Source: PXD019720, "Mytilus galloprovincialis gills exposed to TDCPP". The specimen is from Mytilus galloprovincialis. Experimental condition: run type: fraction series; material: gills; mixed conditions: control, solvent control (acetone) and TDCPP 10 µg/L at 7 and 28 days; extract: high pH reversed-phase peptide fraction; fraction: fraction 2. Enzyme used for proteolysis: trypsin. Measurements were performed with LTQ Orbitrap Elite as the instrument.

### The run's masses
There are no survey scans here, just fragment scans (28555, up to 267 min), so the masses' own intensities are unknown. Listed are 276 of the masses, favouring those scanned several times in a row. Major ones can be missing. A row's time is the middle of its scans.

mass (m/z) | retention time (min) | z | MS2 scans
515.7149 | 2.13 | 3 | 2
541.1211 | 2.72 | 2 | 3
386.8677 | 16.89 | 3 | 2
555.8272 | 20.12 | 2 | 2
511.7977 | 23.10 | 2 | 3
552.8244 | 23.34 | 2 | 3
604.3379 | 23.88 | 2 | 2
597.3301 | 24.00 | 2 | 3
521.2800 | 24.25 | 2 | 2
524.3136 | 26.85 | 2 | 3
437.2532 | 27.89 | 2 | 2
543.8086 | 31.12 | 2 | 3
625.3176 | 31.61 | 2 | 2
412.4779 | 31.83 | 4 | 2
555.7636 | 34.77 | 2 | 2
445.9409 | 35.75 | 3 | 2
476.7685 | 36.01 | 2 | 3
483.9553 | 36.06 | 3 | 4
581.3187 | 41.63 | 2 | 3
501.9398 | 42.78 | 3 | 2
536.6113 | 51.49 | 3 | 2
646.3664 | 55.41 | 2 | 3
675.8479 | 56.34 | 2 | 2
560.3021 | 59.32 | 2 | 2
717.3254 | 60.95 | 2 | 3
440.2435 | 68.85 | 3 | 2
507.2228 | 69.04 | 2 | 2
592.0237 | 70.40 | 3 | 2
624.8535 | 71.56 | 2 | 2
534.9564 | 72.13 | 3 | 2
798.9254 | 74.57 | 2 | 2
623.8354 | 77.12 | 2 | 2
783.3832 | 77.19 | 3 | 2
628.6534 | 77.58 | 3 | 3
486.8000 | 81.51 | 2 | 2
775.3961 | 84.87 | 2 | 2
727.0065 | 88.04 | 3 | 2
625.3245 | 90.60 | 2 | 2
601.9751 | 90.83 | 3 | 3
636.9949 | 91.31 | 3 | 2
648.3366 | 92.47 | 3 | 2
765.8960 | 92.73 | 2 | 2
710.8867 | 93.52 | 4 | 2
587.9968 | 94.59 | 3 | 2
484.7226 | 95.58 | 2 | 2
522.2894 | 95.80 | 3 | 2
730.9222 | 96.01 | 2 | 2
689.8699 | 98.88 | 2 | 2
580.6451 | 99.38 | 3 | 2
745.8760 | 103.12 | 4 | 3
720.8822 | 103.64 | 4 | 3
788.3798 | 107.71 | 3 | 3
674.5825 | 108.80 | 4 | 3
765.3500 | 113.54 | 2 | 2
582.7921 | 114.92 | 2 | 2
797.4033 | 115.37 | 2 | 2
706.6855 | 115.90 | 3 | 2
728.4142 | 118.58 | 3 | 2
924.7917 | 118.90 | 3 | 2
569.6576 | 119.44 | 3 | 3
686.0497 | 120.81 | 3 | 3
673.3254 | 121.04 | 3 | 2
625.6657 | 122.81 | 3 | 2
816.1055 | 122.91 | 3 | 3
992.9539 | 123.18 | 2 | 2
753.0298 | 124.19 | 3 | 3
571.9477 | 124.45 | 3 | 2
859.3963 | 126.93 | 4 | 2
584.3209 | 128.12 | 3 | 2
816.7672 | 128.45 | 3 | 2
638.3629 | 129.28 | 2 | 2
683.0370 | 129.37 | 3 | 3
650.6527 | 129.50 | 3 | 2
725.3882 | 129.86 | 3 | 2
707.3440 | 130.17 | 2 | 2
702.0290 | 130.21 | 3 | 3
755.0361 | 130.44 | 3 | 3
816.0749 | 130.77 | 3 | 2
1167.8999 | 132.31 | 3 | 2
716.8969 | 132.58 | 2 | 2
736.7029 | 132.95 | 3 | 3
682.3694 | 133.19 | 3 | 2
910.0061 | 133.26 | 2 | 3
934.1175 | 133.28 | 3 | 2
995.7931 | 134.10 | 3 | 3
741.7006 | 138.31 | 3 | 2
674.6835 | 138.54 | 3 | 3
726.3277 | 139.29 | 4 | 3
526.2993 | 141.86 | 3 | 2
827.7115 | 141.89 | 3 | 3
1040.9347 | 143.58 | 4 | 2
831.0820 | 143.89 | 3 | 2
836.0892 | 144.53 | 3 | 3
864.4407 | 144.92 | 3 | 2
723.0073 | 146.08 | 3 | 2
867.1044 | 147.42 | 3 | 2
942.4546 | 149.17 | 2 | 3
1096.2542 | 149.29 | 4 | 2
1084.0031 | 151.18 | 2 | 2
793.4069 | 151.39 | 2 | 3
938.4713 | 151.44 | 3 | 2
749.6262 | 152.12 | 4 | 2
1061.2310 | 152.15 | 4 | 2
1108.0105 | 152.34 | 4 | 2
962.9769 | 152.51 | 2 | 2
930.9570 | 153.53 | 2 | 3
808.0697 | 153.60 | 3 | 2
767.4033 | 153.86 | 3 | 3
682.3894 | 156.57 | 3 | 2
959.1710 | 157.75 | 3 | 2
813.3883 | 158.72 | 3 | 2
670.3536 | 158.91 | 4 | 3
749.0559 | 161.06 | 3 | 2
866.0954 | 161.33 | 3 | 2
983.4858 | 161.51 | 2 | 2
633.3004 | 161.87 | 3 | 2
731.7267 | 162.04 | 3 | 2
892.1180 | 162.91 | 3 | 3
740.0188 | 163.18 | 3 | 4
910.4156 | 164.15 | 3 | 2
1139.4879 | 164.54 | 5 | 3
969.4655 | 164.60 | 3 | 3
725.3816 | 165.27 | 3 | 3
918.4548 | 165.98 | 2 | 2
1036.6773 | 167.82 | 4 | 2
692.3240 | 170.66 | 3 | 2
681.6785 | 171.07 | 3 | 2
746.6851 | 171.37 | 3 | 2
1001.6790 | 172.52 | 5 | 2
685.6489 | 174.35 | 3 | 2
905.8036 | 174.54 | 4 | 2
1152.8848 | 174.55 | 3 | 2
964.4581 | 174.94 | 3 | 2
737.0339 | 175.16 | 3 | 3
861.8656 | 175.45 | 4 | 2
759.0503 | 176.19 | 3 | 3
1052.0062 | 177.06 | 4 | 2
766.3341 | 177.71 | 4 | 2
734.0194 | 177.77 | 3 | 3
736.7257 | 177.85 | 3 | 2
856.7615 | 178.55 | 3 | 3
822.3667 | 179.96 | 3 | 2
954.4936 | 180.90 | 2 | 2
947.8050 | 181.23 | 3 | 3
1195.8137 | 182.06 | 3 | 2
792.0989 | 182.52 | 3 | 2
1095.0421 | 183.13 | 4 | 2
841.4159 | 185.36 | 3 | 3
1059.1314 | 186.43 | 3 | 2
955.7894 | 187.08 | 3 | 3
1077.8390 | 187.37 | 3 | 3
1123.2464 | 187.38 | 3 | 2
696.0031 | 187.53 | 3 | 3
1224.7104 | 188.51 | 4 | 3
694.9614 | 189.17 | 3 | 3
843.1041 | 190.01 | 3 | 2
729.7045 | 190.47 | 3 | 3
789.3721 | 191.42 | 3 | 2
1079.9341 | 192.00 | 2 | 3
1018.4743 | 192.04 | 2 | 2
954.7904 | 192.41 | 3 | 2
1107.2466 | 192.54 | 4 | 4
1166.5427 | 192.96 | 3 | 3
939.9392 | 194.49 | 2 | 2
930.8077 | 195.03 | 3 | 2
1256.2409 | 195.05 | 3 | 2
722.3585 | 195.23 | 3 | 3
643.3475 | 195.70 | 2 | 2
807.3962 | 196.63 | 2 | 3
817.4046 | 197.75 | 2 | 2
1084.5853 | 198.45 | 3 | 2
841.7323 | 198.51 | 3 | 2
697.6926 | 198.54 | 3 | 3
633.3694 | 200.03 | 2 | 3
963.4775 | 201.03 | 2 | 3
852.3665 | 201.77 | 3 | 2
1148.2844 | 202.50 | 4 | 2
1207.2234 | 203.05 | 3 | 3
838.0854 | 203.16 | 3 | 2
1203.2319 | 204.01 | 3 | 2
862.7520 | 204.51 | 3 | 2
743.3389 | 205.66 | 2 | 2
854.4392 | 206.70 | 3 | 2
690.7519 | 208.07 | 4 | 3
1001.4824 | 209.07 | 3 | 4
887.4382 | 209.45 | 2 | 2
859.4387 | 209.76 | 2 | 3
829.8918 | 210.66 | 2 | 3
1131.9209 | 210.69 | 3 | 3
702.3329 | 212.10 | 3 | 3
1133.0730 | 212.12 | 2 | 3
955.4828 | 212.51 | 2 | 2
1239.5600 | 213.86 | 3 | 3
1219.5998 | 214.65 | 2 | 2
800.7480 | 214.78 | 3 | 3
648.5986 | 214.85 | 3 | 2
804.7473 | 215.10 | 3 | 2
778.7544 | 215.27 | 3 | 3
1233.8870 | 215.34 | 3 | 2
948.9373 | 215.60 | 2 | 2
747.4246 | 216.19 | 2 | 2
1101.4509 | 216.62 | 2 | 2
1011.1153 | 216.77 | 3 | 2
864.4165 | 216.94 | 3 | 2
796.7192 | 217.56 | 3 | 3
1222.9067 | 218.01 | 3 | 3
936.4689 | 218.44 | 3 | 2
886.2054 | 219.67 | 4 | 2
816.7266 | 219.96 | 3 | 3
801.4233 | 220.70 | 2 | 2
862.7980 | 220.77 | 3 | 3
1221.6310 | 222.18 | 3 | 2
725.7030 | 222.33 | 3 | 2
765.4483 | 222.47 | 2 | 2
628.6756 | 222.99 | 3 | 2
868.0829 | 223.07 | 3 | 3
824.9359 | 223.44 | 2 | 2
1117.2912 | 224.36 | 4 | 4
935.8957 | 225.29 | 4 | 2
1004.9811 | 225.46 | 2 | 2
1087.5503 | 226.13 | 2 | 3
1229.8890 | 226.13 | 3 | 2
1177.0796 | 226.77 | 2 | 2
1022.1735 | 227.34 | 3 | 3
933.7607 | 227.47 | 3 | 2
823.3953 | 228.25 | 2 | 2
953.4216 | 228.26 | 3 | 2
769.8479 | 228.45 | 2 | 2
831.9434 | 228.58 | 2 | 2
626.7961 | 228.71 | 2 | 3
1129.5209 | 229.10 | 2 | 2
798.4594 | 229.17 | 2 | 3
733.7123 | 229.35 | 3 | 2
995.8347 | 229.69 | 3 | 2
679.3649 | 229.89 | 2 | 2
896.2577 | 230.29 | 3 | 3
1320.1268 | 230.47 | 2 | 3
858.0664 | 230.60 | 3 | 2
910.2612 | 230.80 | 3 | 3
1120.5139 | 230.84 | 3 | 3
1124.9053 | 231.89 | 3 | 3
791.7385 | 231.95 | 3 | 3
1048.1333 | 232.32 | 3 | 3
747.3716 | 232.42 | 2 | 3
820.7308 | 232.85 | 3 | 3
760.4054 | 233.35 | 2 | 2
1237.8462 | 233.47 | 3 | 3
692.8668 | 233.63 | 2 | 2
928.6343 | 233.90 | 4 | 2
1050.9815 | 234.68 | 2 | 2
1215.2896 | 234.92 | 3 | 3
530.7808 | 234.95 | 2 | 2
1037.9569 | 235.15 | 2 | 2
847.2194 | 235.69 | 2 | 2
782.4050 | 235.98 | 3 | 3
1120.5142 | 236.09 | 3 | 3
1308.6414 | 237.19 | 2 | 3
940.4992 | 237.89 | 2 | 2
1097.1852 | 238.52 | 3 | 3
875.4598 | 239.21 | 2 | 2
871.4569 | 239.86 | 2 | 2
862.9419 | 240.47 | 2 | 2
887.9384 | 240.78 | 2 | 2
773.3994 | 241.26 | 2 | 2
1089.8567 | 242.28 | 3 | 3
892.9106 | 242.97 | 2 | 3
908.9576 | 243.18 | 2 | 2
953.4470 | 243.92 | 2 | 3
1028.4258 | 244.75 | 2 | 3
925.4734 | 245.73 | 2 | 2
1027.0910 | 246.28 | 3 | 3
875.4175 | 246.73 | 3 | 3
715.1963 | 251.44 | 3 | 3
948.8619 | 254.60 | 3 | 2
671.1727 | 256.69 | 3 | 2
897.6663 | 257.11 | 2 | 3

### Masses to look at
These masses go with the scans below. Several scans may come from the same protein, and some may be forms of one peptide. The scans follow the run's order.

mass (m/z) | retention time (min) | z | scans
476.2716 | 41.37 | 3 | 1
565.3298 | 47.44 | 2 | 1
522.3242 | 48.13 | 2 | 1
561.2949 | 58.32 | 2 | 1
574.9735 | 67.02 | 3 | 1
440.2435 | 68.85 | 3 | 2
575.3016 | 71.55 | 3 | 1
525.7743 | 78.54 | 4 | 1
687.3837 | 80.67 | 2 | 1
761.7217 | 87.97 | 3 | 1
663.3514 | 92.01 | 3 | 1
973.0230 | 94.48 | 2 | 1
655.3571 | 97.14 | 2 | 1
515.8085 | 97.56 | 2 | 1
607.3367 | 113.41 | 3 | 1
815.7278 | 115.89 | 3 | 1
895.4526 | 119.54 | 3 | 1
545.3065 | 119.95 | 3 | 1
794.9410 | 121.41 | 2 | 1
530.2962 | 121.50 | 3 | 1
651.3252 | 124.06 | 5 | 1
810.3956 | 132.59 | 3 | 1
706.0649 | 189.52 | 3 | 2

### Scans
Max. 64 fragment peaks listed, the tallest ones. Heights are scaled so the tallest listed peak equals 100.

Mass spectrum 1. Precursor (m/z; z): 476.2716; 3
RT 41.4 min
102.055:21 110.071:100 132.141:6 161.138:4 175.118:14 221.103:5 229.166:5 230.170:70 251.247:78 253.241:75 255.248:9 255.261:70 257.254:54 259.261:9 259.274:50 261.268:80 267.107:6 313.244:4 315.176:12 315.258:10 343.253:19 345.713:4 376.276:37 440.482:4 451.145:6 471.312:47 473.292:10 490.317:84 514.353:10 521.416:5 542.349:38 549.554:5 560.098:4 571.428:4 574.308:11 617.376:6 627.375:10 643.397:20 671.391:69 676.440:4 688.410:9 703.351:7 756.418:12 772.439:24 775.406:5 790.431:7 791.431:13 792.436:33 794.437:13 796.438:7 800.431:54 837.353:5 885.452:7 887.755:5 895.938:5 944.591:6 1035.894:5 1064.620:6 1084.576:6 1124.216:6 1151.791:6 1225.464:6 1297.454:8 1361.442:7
Fragment matches: 102.055 E immonium; 110.071 H immonium; 230.170 tag ion; 315.258 a1; 343.253 b1; 376.276 y1; 471.312 b2; 473.292 y2-NH3; 490.317 y2; 514.353 a3; 542.349 b3; 627.375 y3; 643.397 a4; 671.391 b4; 756.418 y4; 772.439 a5; 800.431 b5
Call: (+229.16)-IQAEEHNK(+229.16) (0.99)
From: Rootletin (MGAL_10B030738, A0A8B6DTX0)

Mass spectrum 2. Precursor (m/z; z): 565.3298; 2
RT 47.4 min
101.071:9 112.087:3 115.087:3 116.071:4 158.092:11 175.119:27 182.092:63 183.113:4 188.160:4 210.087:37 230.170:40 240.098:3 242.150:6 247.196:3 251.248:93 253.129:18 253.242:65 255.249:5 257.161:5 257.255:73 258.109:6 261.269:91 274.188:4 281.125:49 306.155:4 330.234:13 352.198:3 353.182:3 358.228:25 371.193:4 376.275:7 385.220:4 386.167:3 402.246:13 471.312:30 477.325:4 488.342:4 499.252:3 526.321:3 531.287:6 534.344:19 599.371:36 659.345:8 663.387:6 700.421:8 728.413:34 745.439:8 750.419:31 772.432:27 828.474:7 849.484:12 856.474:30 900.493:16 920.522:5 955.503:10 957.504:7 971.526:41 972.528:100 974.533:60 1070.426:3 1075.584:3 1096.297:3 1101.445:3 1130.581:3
Fragment matches: 101.071 Q immonium; 112.087 R-NH3 immonium; 158.092 y1-NH3; 175.119 y1; 230.170 tag ion; 257.161 y2-NH3; 274.188 y2; 330.234 a1; 353.182 LQE-H2O internal; 358.228 b1; 371.193 LQE internal; 385.220 y3-NH3; 386.167 QEQ internal; 402.246 y3; 471.312 b2; 499.252 LQEQ internal; 531.287 y4; 599.371 b3; 659.345 y5; 700.421 a4; 728.413 b4; 772.432 y6; 828.474 a5; 856.474 b5
Call: (+229.16)-QLQEQVR (0.98)
From: Transcription factor BTF3 (MGAL_10B036827, A0A8B6DZY1)

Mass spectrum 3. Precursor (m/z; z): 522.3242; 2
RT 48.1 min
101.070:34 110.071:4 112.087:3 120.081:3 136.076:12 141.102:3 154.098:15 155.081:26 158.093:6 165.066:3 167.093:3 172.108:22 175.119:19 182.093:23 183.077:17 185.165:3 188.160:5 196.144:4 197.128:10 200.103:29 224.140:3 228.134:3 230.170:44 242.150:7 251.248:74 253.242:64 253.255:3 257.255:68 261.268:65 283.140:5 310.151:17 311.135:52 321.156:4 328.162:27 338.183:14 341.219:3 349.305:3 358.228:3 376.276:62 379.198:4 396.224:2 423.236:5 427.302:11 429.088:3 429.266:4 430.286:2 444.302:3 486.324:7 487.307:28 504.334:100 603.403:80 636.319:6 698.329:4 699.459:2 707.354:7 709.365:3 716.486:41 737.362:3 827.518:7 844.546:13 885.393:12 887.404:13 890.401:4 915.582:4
Fragment matches: 101.070 a1; 172.108 a2; 182.093 b2-H2O; 183.077 b2-NH3; 200.103 b2; 228.134 VQ internal; 230.170 tag ion; 242.150 QL internal; 310.151 b3-H2O; 311.135 b3-NH3; 328.162 b3; 341.219 QLV internal; 376.276 y1; 423.236 b4-H2O; 486.324 y2-H2O; 487.307 y2-NH3; 504.334 y2; 603.403 y3; 699.459 y4-NH3; 716.486 y4; 827.518 y5-NH3; 844.546 y5; 915.582 y6
Call: QAQLVQK(+229.16) (0.99)
From: Rootletin (MGAL_10B030738, A0A8B6DTX0)

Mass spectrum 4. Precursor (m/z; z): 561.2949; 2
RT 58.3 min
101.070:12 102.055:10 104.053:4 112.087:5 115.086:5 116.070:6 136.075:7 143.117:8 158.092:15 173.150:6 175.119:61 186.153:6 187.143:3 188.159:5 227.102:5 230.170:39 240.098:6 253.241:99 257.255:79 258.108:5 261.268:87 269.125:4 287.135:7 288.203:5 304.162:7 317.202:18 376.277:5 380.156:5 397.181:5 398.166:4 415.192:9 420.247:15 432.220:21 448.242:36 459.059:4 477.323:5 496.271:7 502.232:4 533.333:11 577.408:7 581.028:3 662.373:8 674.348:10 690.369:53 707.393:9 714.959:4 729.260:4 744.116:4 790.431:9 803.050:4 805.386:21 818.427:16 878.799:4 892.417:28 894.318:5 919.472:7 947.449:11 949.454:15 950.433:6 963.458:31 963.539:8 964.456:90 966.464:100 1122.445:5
Fragment matches: 101.070 Q immonium; 102.055 E immonium; 104.053 M immonium; 112.087 R-NH3 immonium; 158.092 y1-NH3; 175.119 y1; 230.170 tag ion; 287.135 y2-NH3; 304.162 y2; 317.202 b1; 415.192 y3-NH3; 420.247 a2; 432.220 y3; 448.242 b2; 502.232 MLEQ internal; 533.333 a3; 662.373 a4; 674.348 y5; 690.369 b4; 790.431 a5; 805.386 y6; 818.427 b5
Call: (+229.16)-SMLEQER (0.55)
From: Rootletin (MGAL_10B030738, A0A8B6DTX0), if the peptide is right

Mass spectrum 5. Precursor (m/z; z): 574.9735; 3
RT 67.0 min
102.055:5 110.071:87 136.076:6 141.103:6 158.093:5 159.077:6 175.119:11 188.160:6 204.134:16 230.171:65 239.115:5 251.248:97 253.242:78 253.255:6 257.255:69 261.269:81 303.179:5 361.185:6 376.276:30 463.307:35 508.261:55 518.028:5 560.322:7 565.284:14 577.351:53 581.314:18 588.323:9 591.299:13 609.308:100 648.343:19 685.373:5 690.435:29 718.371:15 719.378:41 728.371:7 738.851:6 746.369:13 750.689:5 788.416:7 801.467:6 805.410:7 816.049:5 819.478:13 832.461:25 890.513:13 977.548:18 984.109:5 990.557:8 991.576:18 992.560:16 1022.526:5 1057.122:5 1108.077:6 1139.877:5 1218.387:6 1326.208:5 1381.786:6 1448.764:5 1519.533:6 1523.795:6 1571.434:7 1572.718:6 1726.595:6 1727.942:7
Fragment matches: 102.055 E immonium; 110.071 H immonium; 136.076 Y immonium; 230.171 tag ion; 376.276 y1; 463.307 y2; 508.261 b2; 560.322 y3-NH3; 577.351 y3; 581.314 a3; 591.299 b3-H2O; 609.308 b3; 690.435 y4; 718.371 a4; 746.369 b4; 801.467 y5-H2O; 819.478 y5; 890.513 y6; 977.548 y7
Call: (+229.16)-YDTHSAELNSK(+229.16) (0.99)
From: Rootletin (MGAL_10B030738, A0A8B6DTX0)

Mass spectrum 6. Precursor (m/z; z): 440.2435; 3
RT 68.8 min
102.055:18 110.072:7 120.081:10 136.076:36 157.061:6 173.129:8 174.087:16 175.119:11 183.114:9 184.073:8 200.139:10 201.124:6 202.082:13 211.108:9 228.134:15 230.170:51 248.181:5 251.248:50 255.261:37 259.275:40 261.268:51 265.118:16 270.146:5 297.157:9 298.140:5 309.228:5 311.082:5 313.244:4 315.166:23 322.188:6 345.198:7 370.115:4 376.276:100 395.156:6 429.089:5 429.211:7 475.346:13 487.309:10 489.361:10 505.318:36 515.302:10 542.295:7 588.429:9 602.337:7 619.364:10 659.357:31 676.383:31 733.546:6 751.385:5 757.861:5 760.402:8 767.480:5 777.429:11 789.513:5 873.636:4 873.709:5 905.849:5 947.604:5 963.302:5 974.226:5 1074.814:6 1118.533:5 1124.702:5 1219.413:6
Fragment matches: 102.055 E immonium; 174.087 a2; 184.073 b2-H2O; 202.082 b2; 230.170 tag ion; 297.157 b3-H2O; 298.140 b3-NH3; 315.166 b3; 376.276 y1; 429.211 b4; 487.309 y2-H2O; 505.318 y2; 542.295 b5; 602.337 y3-NH3; 619.364 y3; 659.357 y4-NH3; 676.383 y4; 760.402 y5-NH3; 777.429 y5
Call: NSLNLTGNEK(+229.16) (0.99)
From: Rootletin (MGAL_10B030738, A0A8B6DTX0)

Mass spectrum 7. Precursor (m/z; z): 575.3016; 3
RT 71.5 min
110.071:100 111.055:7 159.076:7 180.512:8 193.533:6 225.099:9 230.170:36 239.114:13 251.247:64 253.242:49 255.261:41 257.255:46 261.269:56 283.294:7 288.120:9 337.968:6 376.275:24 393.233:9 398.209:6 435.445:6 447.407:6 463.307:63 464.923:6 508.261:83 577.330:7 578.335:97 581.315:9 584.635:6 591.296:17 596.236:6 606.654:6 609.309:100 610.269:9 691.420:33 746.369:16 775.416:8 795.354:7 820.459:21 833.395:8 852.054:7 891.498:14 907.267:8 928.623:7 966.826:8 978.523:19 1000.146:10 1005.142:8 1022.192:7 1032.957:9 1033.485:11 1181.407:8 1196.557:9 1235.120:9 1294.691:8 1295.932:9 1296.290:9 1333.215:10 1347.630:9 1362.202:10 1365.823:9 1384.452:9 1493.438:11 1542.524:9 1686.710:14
Against scan 5, the neutral mass is about 0.98 Da heavier. Recurring here: that scan's b2, b3, b4, y1 and y2. Shifted by that mass: scan 5's y3 to 578.335, y4 to 691.420, y5 to 820.459, y6 to 891.498, y7 to 978.523.
Fragment matches: 110.071 H immonium; 159.076 SA internal; 225.099 HS internal; 230.170 tag ion; 239.114 TH internal; 288.120 SAE internal; 376.275 y1; 393.233 b1; 463.307 y2; 508.261 b2; 578.335 y3; 581.315 a3; 591.296 b3-H2O; 609.309 b3; 691.420 y4; 746.369 b4; 820.459 y5; 833.395 b5; 891.498 y6; 978.523 y7; 1033.485 b7
Call: (+229.16)-YDTHSAELN(+0.98)SK(+229.16) (0.99)
From: Rootletin (MGAL_10B030738, A0A8B6DTX0)

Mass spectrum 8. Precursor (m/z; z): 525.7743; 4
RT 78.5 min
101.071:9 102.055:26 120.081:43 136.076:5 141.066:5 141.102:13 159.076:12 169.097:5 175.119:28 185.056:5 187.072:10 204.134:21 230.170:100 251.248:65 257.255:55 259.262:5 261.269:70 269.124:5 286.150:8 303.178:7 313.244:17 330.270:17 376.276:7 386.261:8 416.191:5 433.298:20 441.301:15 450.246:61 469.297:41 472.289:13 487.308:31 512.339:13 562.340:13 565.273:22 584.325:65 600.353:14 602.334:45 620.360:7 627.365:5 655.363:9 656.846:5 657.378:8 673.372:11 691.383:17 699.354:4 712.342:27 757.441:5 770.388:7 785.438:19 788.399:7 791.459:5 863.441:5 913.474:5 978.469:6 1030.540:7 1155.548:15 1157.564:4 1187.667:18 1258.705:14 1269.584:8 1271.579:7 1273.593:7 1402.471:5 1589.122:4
Fragment matches: 101.071 Q immonium; 102.055 a1; 120.081 F immonium; 175.119 y1; 230.170 tag ion; 286.150 y2-NH3; 303.178 y2; 450.246 y3; 469.297 b2-H2O; 487.308 b2; 565.273 y4; 584.325 b3-H2O; 602.334 b3; 620.360 K(+229.16)FD internal; 655.363 b4-H2O; 656.846 y8++; 673.372 b4; 712.342 y5; 770.388 b5-H2O; 788.399 b5
Call: EK(+229.16)DADNEK(+229.16)FDFQR (0.99)
From: Rootletin (MGAL_10B030738, A0A8B6DTX0)

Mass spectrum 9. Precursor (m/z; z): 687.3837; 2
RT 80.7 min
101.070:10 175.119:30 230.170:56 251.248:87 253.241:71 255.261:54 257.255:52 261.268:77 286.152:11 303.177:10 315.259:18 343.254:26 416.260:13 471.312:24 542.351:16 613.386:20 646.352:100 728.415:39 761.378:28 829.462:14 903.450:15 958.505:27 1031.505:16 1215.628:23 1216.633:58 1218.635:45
Fragment matches: 101.070 Q immonium; 175.119 y1; 230.170 tag ion; 286.152 y2-NH3; 303.177 y2; 315.259 a1; 343.254 b1; 416.260 y3; 471.312 b2; 542.351 b3; 613.386 b4; 646.352 y5; 728.415 b5; 761.378 y6; 829.462 b6; 903.450 y8; 958.505 b7; 1031.505 y9
Call: (+229.16)-LQAAN(+0.98)TELQR (0.99)
From: Rootletin (MGAL_10B030738, A0A8B6DTX0)

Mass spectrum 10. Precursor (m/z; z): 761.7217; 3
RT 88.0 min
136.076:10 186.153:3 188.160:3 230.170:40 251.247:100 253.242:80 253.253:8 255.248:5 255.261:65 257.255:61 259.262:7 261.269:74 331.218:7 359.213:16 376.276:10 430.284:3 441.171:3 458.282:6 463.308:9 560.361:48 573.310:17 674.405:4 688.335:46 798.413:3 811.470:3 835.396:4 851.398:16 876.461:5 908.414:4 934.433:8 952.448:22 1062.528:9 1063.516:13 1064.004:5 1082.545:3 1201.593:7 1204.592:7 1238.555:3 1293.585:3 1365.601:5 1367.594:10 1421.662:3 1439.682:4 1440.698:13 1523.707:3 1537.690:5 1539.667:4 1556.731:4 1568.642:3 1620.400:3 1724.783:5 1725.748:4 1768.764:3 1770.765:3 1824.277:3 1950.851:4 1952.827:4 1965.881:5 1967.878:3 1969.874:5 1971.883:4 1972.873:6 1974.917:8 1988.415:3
Fragment matches: 136.076 Y immonium; 230.170 tag ion; 331.218 a1; 359.213 b1; 376.276 y1; 430.284 a2; 458.282 b2; 463.308 y2; 560.361 y3; 573.310 b3; 674.405 y4; 688.335 b4; 798.413 y12++; 851.398 b5; 876.461 y6; 934.433 b6-H2O; 952.448 b6; 1062.528 y8; 1201.593 y9-NH3; 1204.592 b8-NH3
Call: (+229.16)-EVDDYTIRGEDSNPSK(+229.16) (0.99)
From: Rootletin (MGAL_10B030738, A0A8B6DTX0)

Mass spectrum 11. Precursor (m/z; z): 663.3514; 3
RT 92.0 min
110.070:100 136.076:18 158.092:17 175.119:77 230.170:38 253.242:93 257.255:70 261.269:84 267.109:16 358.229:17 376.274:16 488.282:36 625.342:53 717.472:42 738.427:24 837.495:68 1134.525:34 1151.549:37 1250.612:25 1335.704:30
Fragment matches: 110.070 H immonium; 136.076 Y immonium; 158.092 y1-NH3; 175.119 y1; 230.170 tag ion; 267.109 HE internal; 358.229 b1; 488.282 y4; 625.342 y5; 738.427 y6; 837.495 y7; 1134.525 b7-NH3; 1151.549 b7; 1250.612 b8
Call: (+229.16)-QYREETDVIHEALR (0.90)
From: Rootletin (MGAL_10B030738, A0A8B6DTX0)

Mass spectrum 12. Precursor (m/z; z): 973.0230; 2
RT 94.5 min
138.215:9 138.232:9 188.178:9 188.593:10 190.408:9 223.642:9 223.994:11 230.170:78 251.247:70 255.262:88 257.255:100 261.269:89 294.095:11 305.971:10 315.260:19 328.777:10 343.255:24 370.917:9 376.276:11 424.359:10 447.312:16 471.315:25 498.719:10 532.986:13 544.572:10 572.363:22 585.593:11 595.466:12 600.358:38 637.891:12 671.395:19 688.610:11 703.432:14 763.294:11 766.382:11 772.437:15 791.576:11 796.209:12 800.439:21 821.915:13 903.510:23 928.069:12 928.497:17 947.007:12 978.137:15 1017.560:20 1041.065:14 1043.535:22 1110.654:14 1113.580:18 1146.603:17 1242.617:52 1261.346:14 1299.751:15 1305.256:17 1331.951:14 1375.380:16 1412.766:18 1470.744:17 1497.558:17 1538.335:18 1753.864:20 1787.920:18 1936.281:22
Fragment matches: 230.170 tag ion; 315.260 a1; 343.255 b1; 376.276 y1; 447.312 y2; 471.315 b2; 572.363 a3; 600.358 b3; 671.395 b4; 703.432 y5; 800.439 b5; 903.510 y7; 928.497 b6; 1017.560 y8; 1113.580 b8; 1242.617 b9
Call: (+229.16)-LQEAEQNAEAANAK(+229.16) (0.99)
From: Myosin heavy chain (MHC, Q9U0S7)

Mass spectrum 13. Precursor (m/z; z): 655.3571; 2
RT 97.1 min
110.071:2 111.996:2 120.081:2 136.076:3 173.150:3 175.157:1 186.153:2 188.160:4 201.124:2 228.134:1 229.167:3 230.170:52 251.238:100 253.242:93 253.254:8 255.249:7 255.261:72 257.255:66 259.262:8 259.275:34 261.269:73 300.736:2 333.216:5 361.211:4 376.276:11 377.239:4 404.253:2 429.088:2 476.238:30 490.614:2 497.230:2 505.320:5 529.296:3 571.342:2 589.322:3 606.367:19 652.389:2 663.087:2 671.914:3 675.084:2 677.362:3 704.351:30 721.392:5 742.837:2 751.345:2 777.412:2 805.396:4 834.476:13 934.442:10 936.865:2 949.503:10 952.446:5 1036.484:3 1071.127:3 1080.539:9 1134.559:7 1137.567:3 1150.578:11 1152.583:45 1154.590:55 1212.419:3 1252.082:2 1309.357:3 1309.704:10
Fragment matches: 230.170 tag ion; 333.216 a1; 361.211 b1; 376.276 y1; 476.238 b2; 505.320 y2; 589.322 b3; 606.367 y3; 704.351 b4; 721.392 y4; 805.396 b5; 834.476 y5; 934.442 b6; 949.503 y6; 1309.704 p
Call: (+229.16)-MDLDTEK(+229.16) (0.99)
From: Rootletin (MGAL_10B030738, A0A8B6DTX0)

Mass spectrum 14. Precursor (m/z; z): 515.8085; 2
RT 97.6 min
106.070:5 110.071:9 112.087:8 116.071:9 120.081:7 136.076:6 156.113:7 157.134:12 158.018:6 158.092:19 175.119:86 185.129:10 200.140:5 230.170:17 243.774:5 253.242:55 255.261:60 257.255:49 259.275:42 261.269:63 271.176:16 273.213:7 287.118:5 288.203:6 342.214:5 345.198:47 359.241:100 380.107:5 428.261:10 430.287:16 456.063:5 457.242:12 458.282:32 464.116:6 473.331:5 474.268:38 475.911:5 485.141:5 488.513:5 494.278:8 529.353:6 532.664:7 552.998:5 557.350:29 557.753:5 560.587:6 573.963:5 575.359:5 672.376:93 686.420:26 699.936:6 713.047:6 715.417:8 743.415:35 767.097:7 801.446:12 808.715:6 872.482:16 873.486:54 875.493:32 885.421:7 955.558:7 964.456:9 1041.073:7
Fragment matches: 112.087 R-NH3 immonium; 157.134 AL-CO internal; 158.092 y1-NH3; 175.119 y1; 185.129 AL internal; 230.170 tag ion; 271.176 y2-NH3; 288.203 y2; 342.214 y3-NH3; 345.198 b1; 359.241 y3; 430.287 a2; 457.242 y4-NH3; 458.282 b2; 474.268 y4; 529.353 a3; 557.350 b3; 672.376 b4; 686.420 y6; 715.417 a5; 743.415 b5
Call: (+229.16)-DIVDALR (0.50); else (+229.16)-DLVDAIR (0.50)
These differ only by I and L, which have the same mass.
From: Death domain-containing protein (MGAL_10B045906, A0A8B6HPS7)

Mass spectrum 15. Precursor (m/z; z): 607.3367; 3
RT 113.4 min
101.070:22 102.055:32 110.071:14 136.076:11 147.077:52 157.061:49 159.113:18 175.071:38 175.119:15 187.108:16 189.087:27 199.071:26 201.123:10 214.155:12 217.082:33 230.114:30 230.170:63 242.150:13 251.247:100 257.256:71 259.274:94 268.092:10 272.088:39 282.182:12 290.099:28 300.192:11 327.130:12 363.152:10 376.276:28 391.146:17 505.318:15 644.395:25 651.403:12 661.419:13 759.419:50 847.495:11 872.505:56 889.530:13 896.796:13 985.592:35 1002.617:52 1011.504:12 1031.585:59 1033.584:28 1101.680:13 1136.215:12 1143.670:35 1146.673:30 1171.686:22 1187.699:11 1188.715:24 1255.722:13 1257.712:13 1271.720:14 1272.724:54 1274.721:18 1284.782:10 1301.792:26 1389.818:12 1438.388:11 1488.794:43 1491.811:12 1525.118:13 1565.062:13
Fragment matches: 101.070 Q immonium; 102.055 E immonium; 147.077 a2; 157.061 b2-H2O; 175.071 b2; 230.170 tag ion; 272.088 b3-H2O; 282.182 LSV-H2O internal; 290.099 b3; 300.192 LSV internal; 363.152 a4; 376.276 y1; 391.146 b4; 505.318 y2; 644.395 y3-NH3; 651.403 y9++; 661.419 y3; 759.419 y4-NH3; 872.505 y5-NH3; 889.530 y5; 985.592 y6-NH3; 1002.617 y6; 1101.680 y7; 1171.686 y8-NH3; 1188.715 y8; 1284.782 y9-NH3; 1301.792 y9
Call: SSDTQLSVLLDREK(+229.16) (0.99)
From: Rootletin (MGAL_10B030738, A0A8B6DTX0)

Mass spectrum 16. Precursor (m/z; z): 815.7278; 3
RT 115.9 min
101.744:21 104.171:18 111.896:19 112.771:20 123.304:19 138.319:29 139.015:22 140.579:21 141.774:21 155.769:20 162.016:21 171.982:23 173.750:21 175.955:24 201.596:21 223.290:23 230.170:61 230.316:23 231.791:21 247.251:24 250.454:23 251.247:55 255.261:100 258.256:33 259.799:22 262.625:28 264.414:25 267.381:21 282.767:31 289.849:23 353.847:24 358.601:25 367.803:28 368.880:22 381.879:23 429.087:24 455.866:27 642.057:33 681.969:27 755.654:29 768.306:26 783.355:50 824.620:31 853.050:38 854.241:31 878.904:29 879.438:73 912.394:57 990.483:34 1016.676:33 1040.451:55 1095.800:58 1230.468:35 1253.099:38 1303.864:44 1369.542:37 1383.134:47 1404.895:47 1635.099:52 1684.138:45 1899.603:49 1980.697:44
Fragment matches: 230.170 tag ion; 783.355 b4; 879.438 y5; 912.394 b5; 990.483 y6-NH3; 1040.451 b6
Call: (+229.16)-YEM(+15.99)NEQVEGLQMENEK(+229.16) (0.90)
From: Rootletin (MGAL_10B030738, A0A8B6DTX0)

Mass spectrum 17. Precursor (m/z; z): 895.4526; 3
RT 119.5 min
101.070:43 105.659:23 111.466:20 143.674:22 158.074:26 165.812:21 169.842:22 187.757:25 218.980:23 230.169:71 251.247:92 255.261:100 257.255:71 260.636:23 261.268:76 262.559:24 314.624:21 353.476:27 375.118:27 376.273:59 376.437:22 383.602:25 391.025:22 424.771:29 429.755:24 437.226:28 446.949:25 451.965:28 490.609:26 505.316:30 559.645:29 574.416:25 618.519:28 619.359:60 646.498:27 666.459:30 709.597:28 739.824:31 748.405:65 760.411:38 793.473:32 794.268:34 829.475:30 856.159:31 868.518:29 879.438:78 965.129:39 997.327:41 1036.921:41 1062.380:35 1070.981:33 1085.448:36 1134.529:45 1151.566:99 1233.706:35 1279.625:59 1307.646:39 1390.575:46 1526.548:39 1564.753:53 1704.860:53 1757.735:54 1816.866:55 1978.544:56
Compared with scan 16, this peptide measures about 239.17 Da heavier. The peaks in common include that scan's y5. Moved by the same mass: scan 16's b5 to 1151.566 (b7 here), b6 to 1279.625 (b8 here).
Fragment matches: 101.070 Q immonium; 230.169 tag ion; 376.273 y1; 505.316 y2; 619.359 y3; 748.405 y4; 760.411 b4-NH3; 879.438 y5; 1134.529 b7-NH3; 1151.566 b7; 1279.625 b8; 1564.753 b11
Call: (+229.16)-VRYEMNEQVEGLQMENEK(+229.16) (0.90)
From: Rootletin (MGAL_10B030738, A0A8B6DTX0)

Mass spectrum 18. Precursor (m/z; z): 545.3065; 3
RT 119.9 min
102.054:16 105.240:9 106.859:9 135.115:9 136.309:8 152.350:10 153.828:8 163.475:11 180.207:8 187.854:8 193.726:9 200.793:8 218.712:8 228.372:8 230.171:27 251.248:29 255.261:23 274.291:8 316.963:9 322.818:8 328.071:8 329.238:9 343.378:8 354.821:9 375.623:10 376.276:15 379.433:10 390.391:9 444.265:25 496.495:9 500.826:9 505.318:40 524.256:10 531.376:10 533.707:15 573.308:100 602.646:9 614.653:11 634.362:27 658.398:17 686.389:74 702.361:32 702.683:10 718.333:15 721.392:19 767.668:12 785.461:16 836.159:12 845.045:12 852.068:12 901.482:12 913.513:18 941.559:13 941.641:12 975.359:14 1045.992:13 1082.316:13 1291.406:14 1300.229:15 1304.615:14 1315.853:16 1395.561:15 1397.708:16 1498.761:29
Fragment matches: 102.054 E immonium; 230.171 tag ion; 329.238 b1; 376.276 y1; 444.265 b2; 505.318 y2; 573.308 b3; 634.362 y3; 658.398 a4; 686.389 b4; 721.392 y4; 785.461 b5; 913.513 b7
Call: (+229.16)-VDEIVGASEEK(+229.16) (0.99)
From: Thioredoxin (MGAL_10B011122, A0A8B6H5W0)

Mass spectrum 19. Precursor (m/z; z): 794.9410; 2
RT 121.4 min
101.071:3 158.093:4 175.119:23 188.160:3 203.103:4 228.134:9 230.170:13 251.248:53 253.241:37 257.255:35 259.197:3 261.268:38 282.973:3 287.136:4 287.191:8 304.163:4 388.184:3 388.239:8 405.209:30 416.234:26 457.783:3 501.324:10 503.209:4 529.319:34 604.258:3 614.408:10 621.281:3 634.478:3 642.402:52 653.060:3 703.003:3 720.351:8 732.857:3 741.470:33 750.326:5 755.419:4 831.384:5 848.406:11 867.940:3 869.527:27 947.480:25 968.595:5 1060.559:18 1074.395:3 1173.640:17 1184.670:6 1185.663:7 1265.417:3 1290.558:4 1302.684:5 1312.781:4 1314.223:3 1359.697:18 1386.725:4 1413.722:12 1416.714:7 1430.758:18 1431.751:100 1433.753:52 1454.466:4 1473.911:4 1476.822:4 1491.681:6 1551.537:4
Fragment matches: 101.071 Q immonium; 158.093 y1-NH3; 175.119 y1; 228.134 VQ internal; 230.170 tag ion; 259.197 a1; 287.136 y2-NH3; 287.191 b1; 304.163 y2; 388.184 y3-NH3; 388.239 a2; 405.209 y3; 416.234 b2; 501.324 a3; 503.209 y4-NH3; 529.319 b3; 604.258 y5-NH3; 614.408 a4; 621.281 y5; 642.402 b4; 720.351 y6; 741.470 b5; 831.384 y7-NH3; 848.406 y7; 869.527 b6; 947.480 y8; 968.595 b7; 1060.559 y9; 1173.640 y10; 1184.670 b9; 1302.684 y11
Call: (+229.16)-GELIVQVTDTER (0.99)
From: Rootletin (MGAL_10B030738, A0A8B6DTX0)

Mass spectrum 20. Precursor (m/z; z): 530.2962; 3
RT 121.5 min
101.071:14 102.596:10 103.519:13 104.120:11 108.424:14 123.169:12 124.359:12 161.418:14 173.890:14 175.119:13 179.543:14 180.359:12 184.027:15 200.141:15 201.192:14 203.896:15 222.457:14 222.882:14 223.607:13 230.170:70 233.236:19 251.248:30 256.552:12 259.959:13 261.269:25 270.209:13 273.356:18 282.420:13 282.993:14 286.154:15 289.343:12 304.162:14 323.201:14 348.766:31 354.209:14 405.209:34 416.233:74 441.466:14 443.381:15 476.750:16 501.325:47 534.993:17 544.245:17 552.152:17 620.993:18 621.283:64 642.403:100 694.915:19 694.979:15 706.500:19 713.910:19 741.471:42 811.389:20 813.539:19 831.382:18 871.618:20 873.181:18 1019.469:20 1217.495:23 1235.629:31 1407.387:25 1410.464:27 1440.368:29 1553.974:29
Same neutral mass as scan 19, in a different charge state and at about the same time. The peaks in common include that scan's b2, b4, b5, y1, y2, y3 and y5.
Fragment matches: 101.071 Q immonium; 175.119 y1; 230.170 tag ion; 286.154 y2-H2O; 304.162 y2; 405.209 y3; 416.233 b2; 501.325 a3; 621.283 y5; 642.403 b4; 741.471 b5; 831.382 y7-NH3
Call: (+229.16)-GELIVQVTDTER (0.99)
From: Rootletin (MGAL_10B030738, A0A8B6DTX0)

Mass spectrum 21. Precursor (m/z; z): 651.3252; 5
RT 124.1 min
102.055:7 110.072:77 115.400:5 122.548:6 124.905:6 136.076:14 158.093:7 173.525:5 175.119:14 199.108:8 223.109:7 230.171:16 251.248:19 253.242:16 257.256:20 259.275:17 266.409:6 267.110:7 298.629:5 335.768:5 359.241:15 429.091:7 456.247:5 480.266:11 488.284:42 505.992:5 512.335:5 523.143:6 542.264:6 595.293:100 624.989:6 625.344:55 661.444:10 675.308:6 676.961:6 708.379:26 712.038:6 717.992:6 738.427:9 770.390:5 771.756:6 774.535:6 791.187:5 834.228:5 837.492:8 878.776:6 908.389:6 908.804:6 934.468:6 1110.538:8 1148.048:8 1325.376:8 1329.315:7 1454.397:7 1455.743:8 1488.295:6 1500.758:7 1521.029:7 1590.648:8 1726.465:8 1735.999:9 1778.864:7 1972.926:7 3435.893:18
Relative to scan 11, this peptide measures about 1264.56 Da heavier. The peaks in common include that scan's y1, y4, y5, y6 and y7.
Fragment matches: 102.055 E immonium; 110.072 H immonium; 136.076 Y immonium; 158.093 y1-NH3; 175.119 y1; 230.171 tag ion; 267.110 HE internal; 359.241 y3; 480.266 b2; 488.284 y4; 595.293 b3; 625.344 y5; 708.379 b4; 738.427 y6; 837.492 y7; 934.468 b6
Call: (+229.16)-SYDLPETESSRQYREETDVIHEALR (0.90)
From: Rootletin (MGAL_10B030738, A0A8B6DTX0)

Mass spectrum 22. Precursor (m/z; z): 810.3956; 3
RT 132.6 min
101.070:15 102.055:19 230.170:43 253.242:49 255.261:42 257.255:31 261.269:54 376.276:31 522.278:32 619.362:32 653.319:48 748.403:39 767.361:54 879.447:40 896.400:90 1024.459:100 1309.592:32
Compared with scan 16, this peptide measures about 16.00 Da lighter. The peaks in common include scan 16's y5. Moved by the same mass: that scan's b4 to 767.361, b5 to 896.400, b6 to 1024.459.
Fragment matches: 101.070 Q immonium; 102.055 E immonium; 230.170 tag ion; 376.276 y1; 522.278 b2; 619.362 y3; 653.319 b3; 748.403 y4; 767.361 b4; 879.447 y5; 896.400 b5; 1024.459 b6; 1309.592 b9
Call: (+229.16)-YEMNEQVEGLQMENEK(+229.16) (0.99)
From: Rootletin (MGAL_10B030738, A0A8B6DTX0)

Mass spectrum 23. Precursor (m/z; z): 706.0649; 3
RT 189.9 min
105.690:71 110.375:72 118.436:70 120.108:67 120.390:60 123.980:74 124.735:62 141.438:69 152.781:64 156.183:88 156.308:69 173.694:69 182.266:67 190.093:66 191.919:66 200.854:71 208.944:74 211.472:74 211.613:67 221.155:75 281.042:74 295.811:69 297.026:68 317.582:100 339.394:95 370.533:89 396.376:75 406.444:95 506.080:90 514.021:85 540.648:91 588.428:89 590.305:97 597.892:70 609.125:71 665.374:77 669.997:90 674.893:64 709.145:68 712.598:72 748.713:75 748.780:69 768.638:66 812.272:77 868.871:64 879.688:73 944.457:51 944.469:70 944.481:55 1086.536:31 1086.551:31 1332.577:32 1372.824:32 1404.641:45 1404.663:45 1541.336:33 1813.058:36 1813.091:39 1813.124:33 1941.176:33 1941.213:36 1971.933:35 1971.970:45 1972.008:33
Fragment matches: 588.428 y3; 944.481 b6; 1086.551 b8
Call: (+229.16)-LLDEEDAAAELEVIK(+229.16) (0.30)
From: Myosin heavy chain (MHC, Q9U0S7), if the peptide is right

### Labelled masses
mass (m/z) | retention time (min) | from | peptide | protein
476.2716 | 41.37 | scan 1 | (+229.16)-IQAEEHNK(+229.16) | Rootletin (A0A8B6DTX0)
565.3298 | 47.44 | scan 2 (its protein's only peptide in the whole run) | (+229.16)-QLQEQVR | Transcription factor BTF3 (A0A8B6DZY1) (rests on one peptide)
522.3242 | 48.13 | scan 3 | QAQLVQK(+229.16) | Rootletin (A0A8B6DTX0)
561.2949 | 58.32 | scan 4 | (+229.16)-SMLEQER (uncertain) | Rootletin (A0A8B6DTX0), if the peptide is right
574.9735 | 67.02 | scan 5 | (+229.16)-YDTHSAELNSK(+229.16) | Rootletin (A0A8B6DTX0)
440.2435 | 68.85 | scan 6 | NSLNLTGNEK(+229.16) | Rootletin (A0A8B6DTX0)
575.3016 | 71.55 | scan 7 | (+229.16)-YDTHSAELN(+0.98)SK(+229.16) | Rootletin (A0A8B6DTX0)
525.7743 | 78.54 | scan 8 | EK(+229.16)DADNEK(+229.16)FDFQR | Rootletin (A0A8B6DTX0)
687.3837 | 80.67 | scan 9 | (+229.16)-LQAAN(+0.98)TELQR | Rootletin (A0A8B6DTX0)
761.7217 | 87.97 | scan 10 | (+229.16)-EVDDYTIRGEDSNPSK(+229.16) | Rootletin (A0A8B6DTX0)
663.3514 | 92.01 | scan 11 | (+229.16)-QYREETDVIHEALR | Rootletin (A0A8B6DTX0)
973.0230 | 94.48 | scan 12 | (+229.16)-LQEAEQNAEAANAK(+229.16) | MHC
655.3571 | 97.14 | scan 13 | (+229.16)-MDLDTEK(+229.16) | Rootletin (A0A8B6DTX0)
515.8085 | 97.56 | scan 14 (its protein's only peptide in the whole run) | (+229.16)-DIVDALR (I or L uncertain) | Death domain-containing protein (A0A8B6HPS7) (rests on one peptide)
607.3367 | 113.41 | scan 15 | SSDTQLSVLLDREK(+229.16) | Rootletin (A0A8B6DTX0)
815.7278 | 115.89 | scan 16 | (+229.16)-YEM(+15.99)NEQVEGLQMENEK(+229.16) | Rootletin (A0A8B6DTX0)
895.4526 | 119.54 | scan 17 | (+229.16)-VRYEMNEQVEGLQMENEK(+229.16) | Rootletin (A0A8B6DTX0)
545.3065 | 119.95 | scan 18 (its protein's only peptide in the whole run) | (+229.16)-VDEIVGASEEK(+229.16) | Thioredoxin (A0A8B6H5W0) (rests on one peptide)
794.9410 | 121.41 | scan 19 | (+229.16)-GELIVQVTDTER | Rootletin (A0A8B6DTX0)
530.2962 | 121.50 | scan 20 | (+229.16)-GELIVQVTDTER | Rootletin (A0A8B6DTX0)
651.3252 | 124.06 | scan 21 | (+229.16)-SYDLPETESSRQYREETDVIHEALR | Rootletin (A0A8B6DTX0)
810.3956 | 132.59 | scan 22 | (+229.16)-YEMNEQVEGLQMENEK(+229.16) | Rootletin (A0A8B6DTX0)
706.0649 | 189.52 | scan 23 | (+229.16)-LLDEEDAAAELEVIK(+229.16) (only a guess) | MHC, if the peptide is right

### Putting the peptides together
- Scans 1, 3, 5, 6, 7, 8, 9, 10, 11, 13, 15, 16, 17, 19, 20, 21 and 22: 14 peptides of Rootletin (MGAL_10B030738, A0A8B6DTX0). These scans cover residues 56-71, 193-199, 386-399, 423-433, 446-453, 474-498, 635-644, 650-677, 834-840, 918-929 and 993-1005 of its 1630 residues. Scan 4 may belong here too.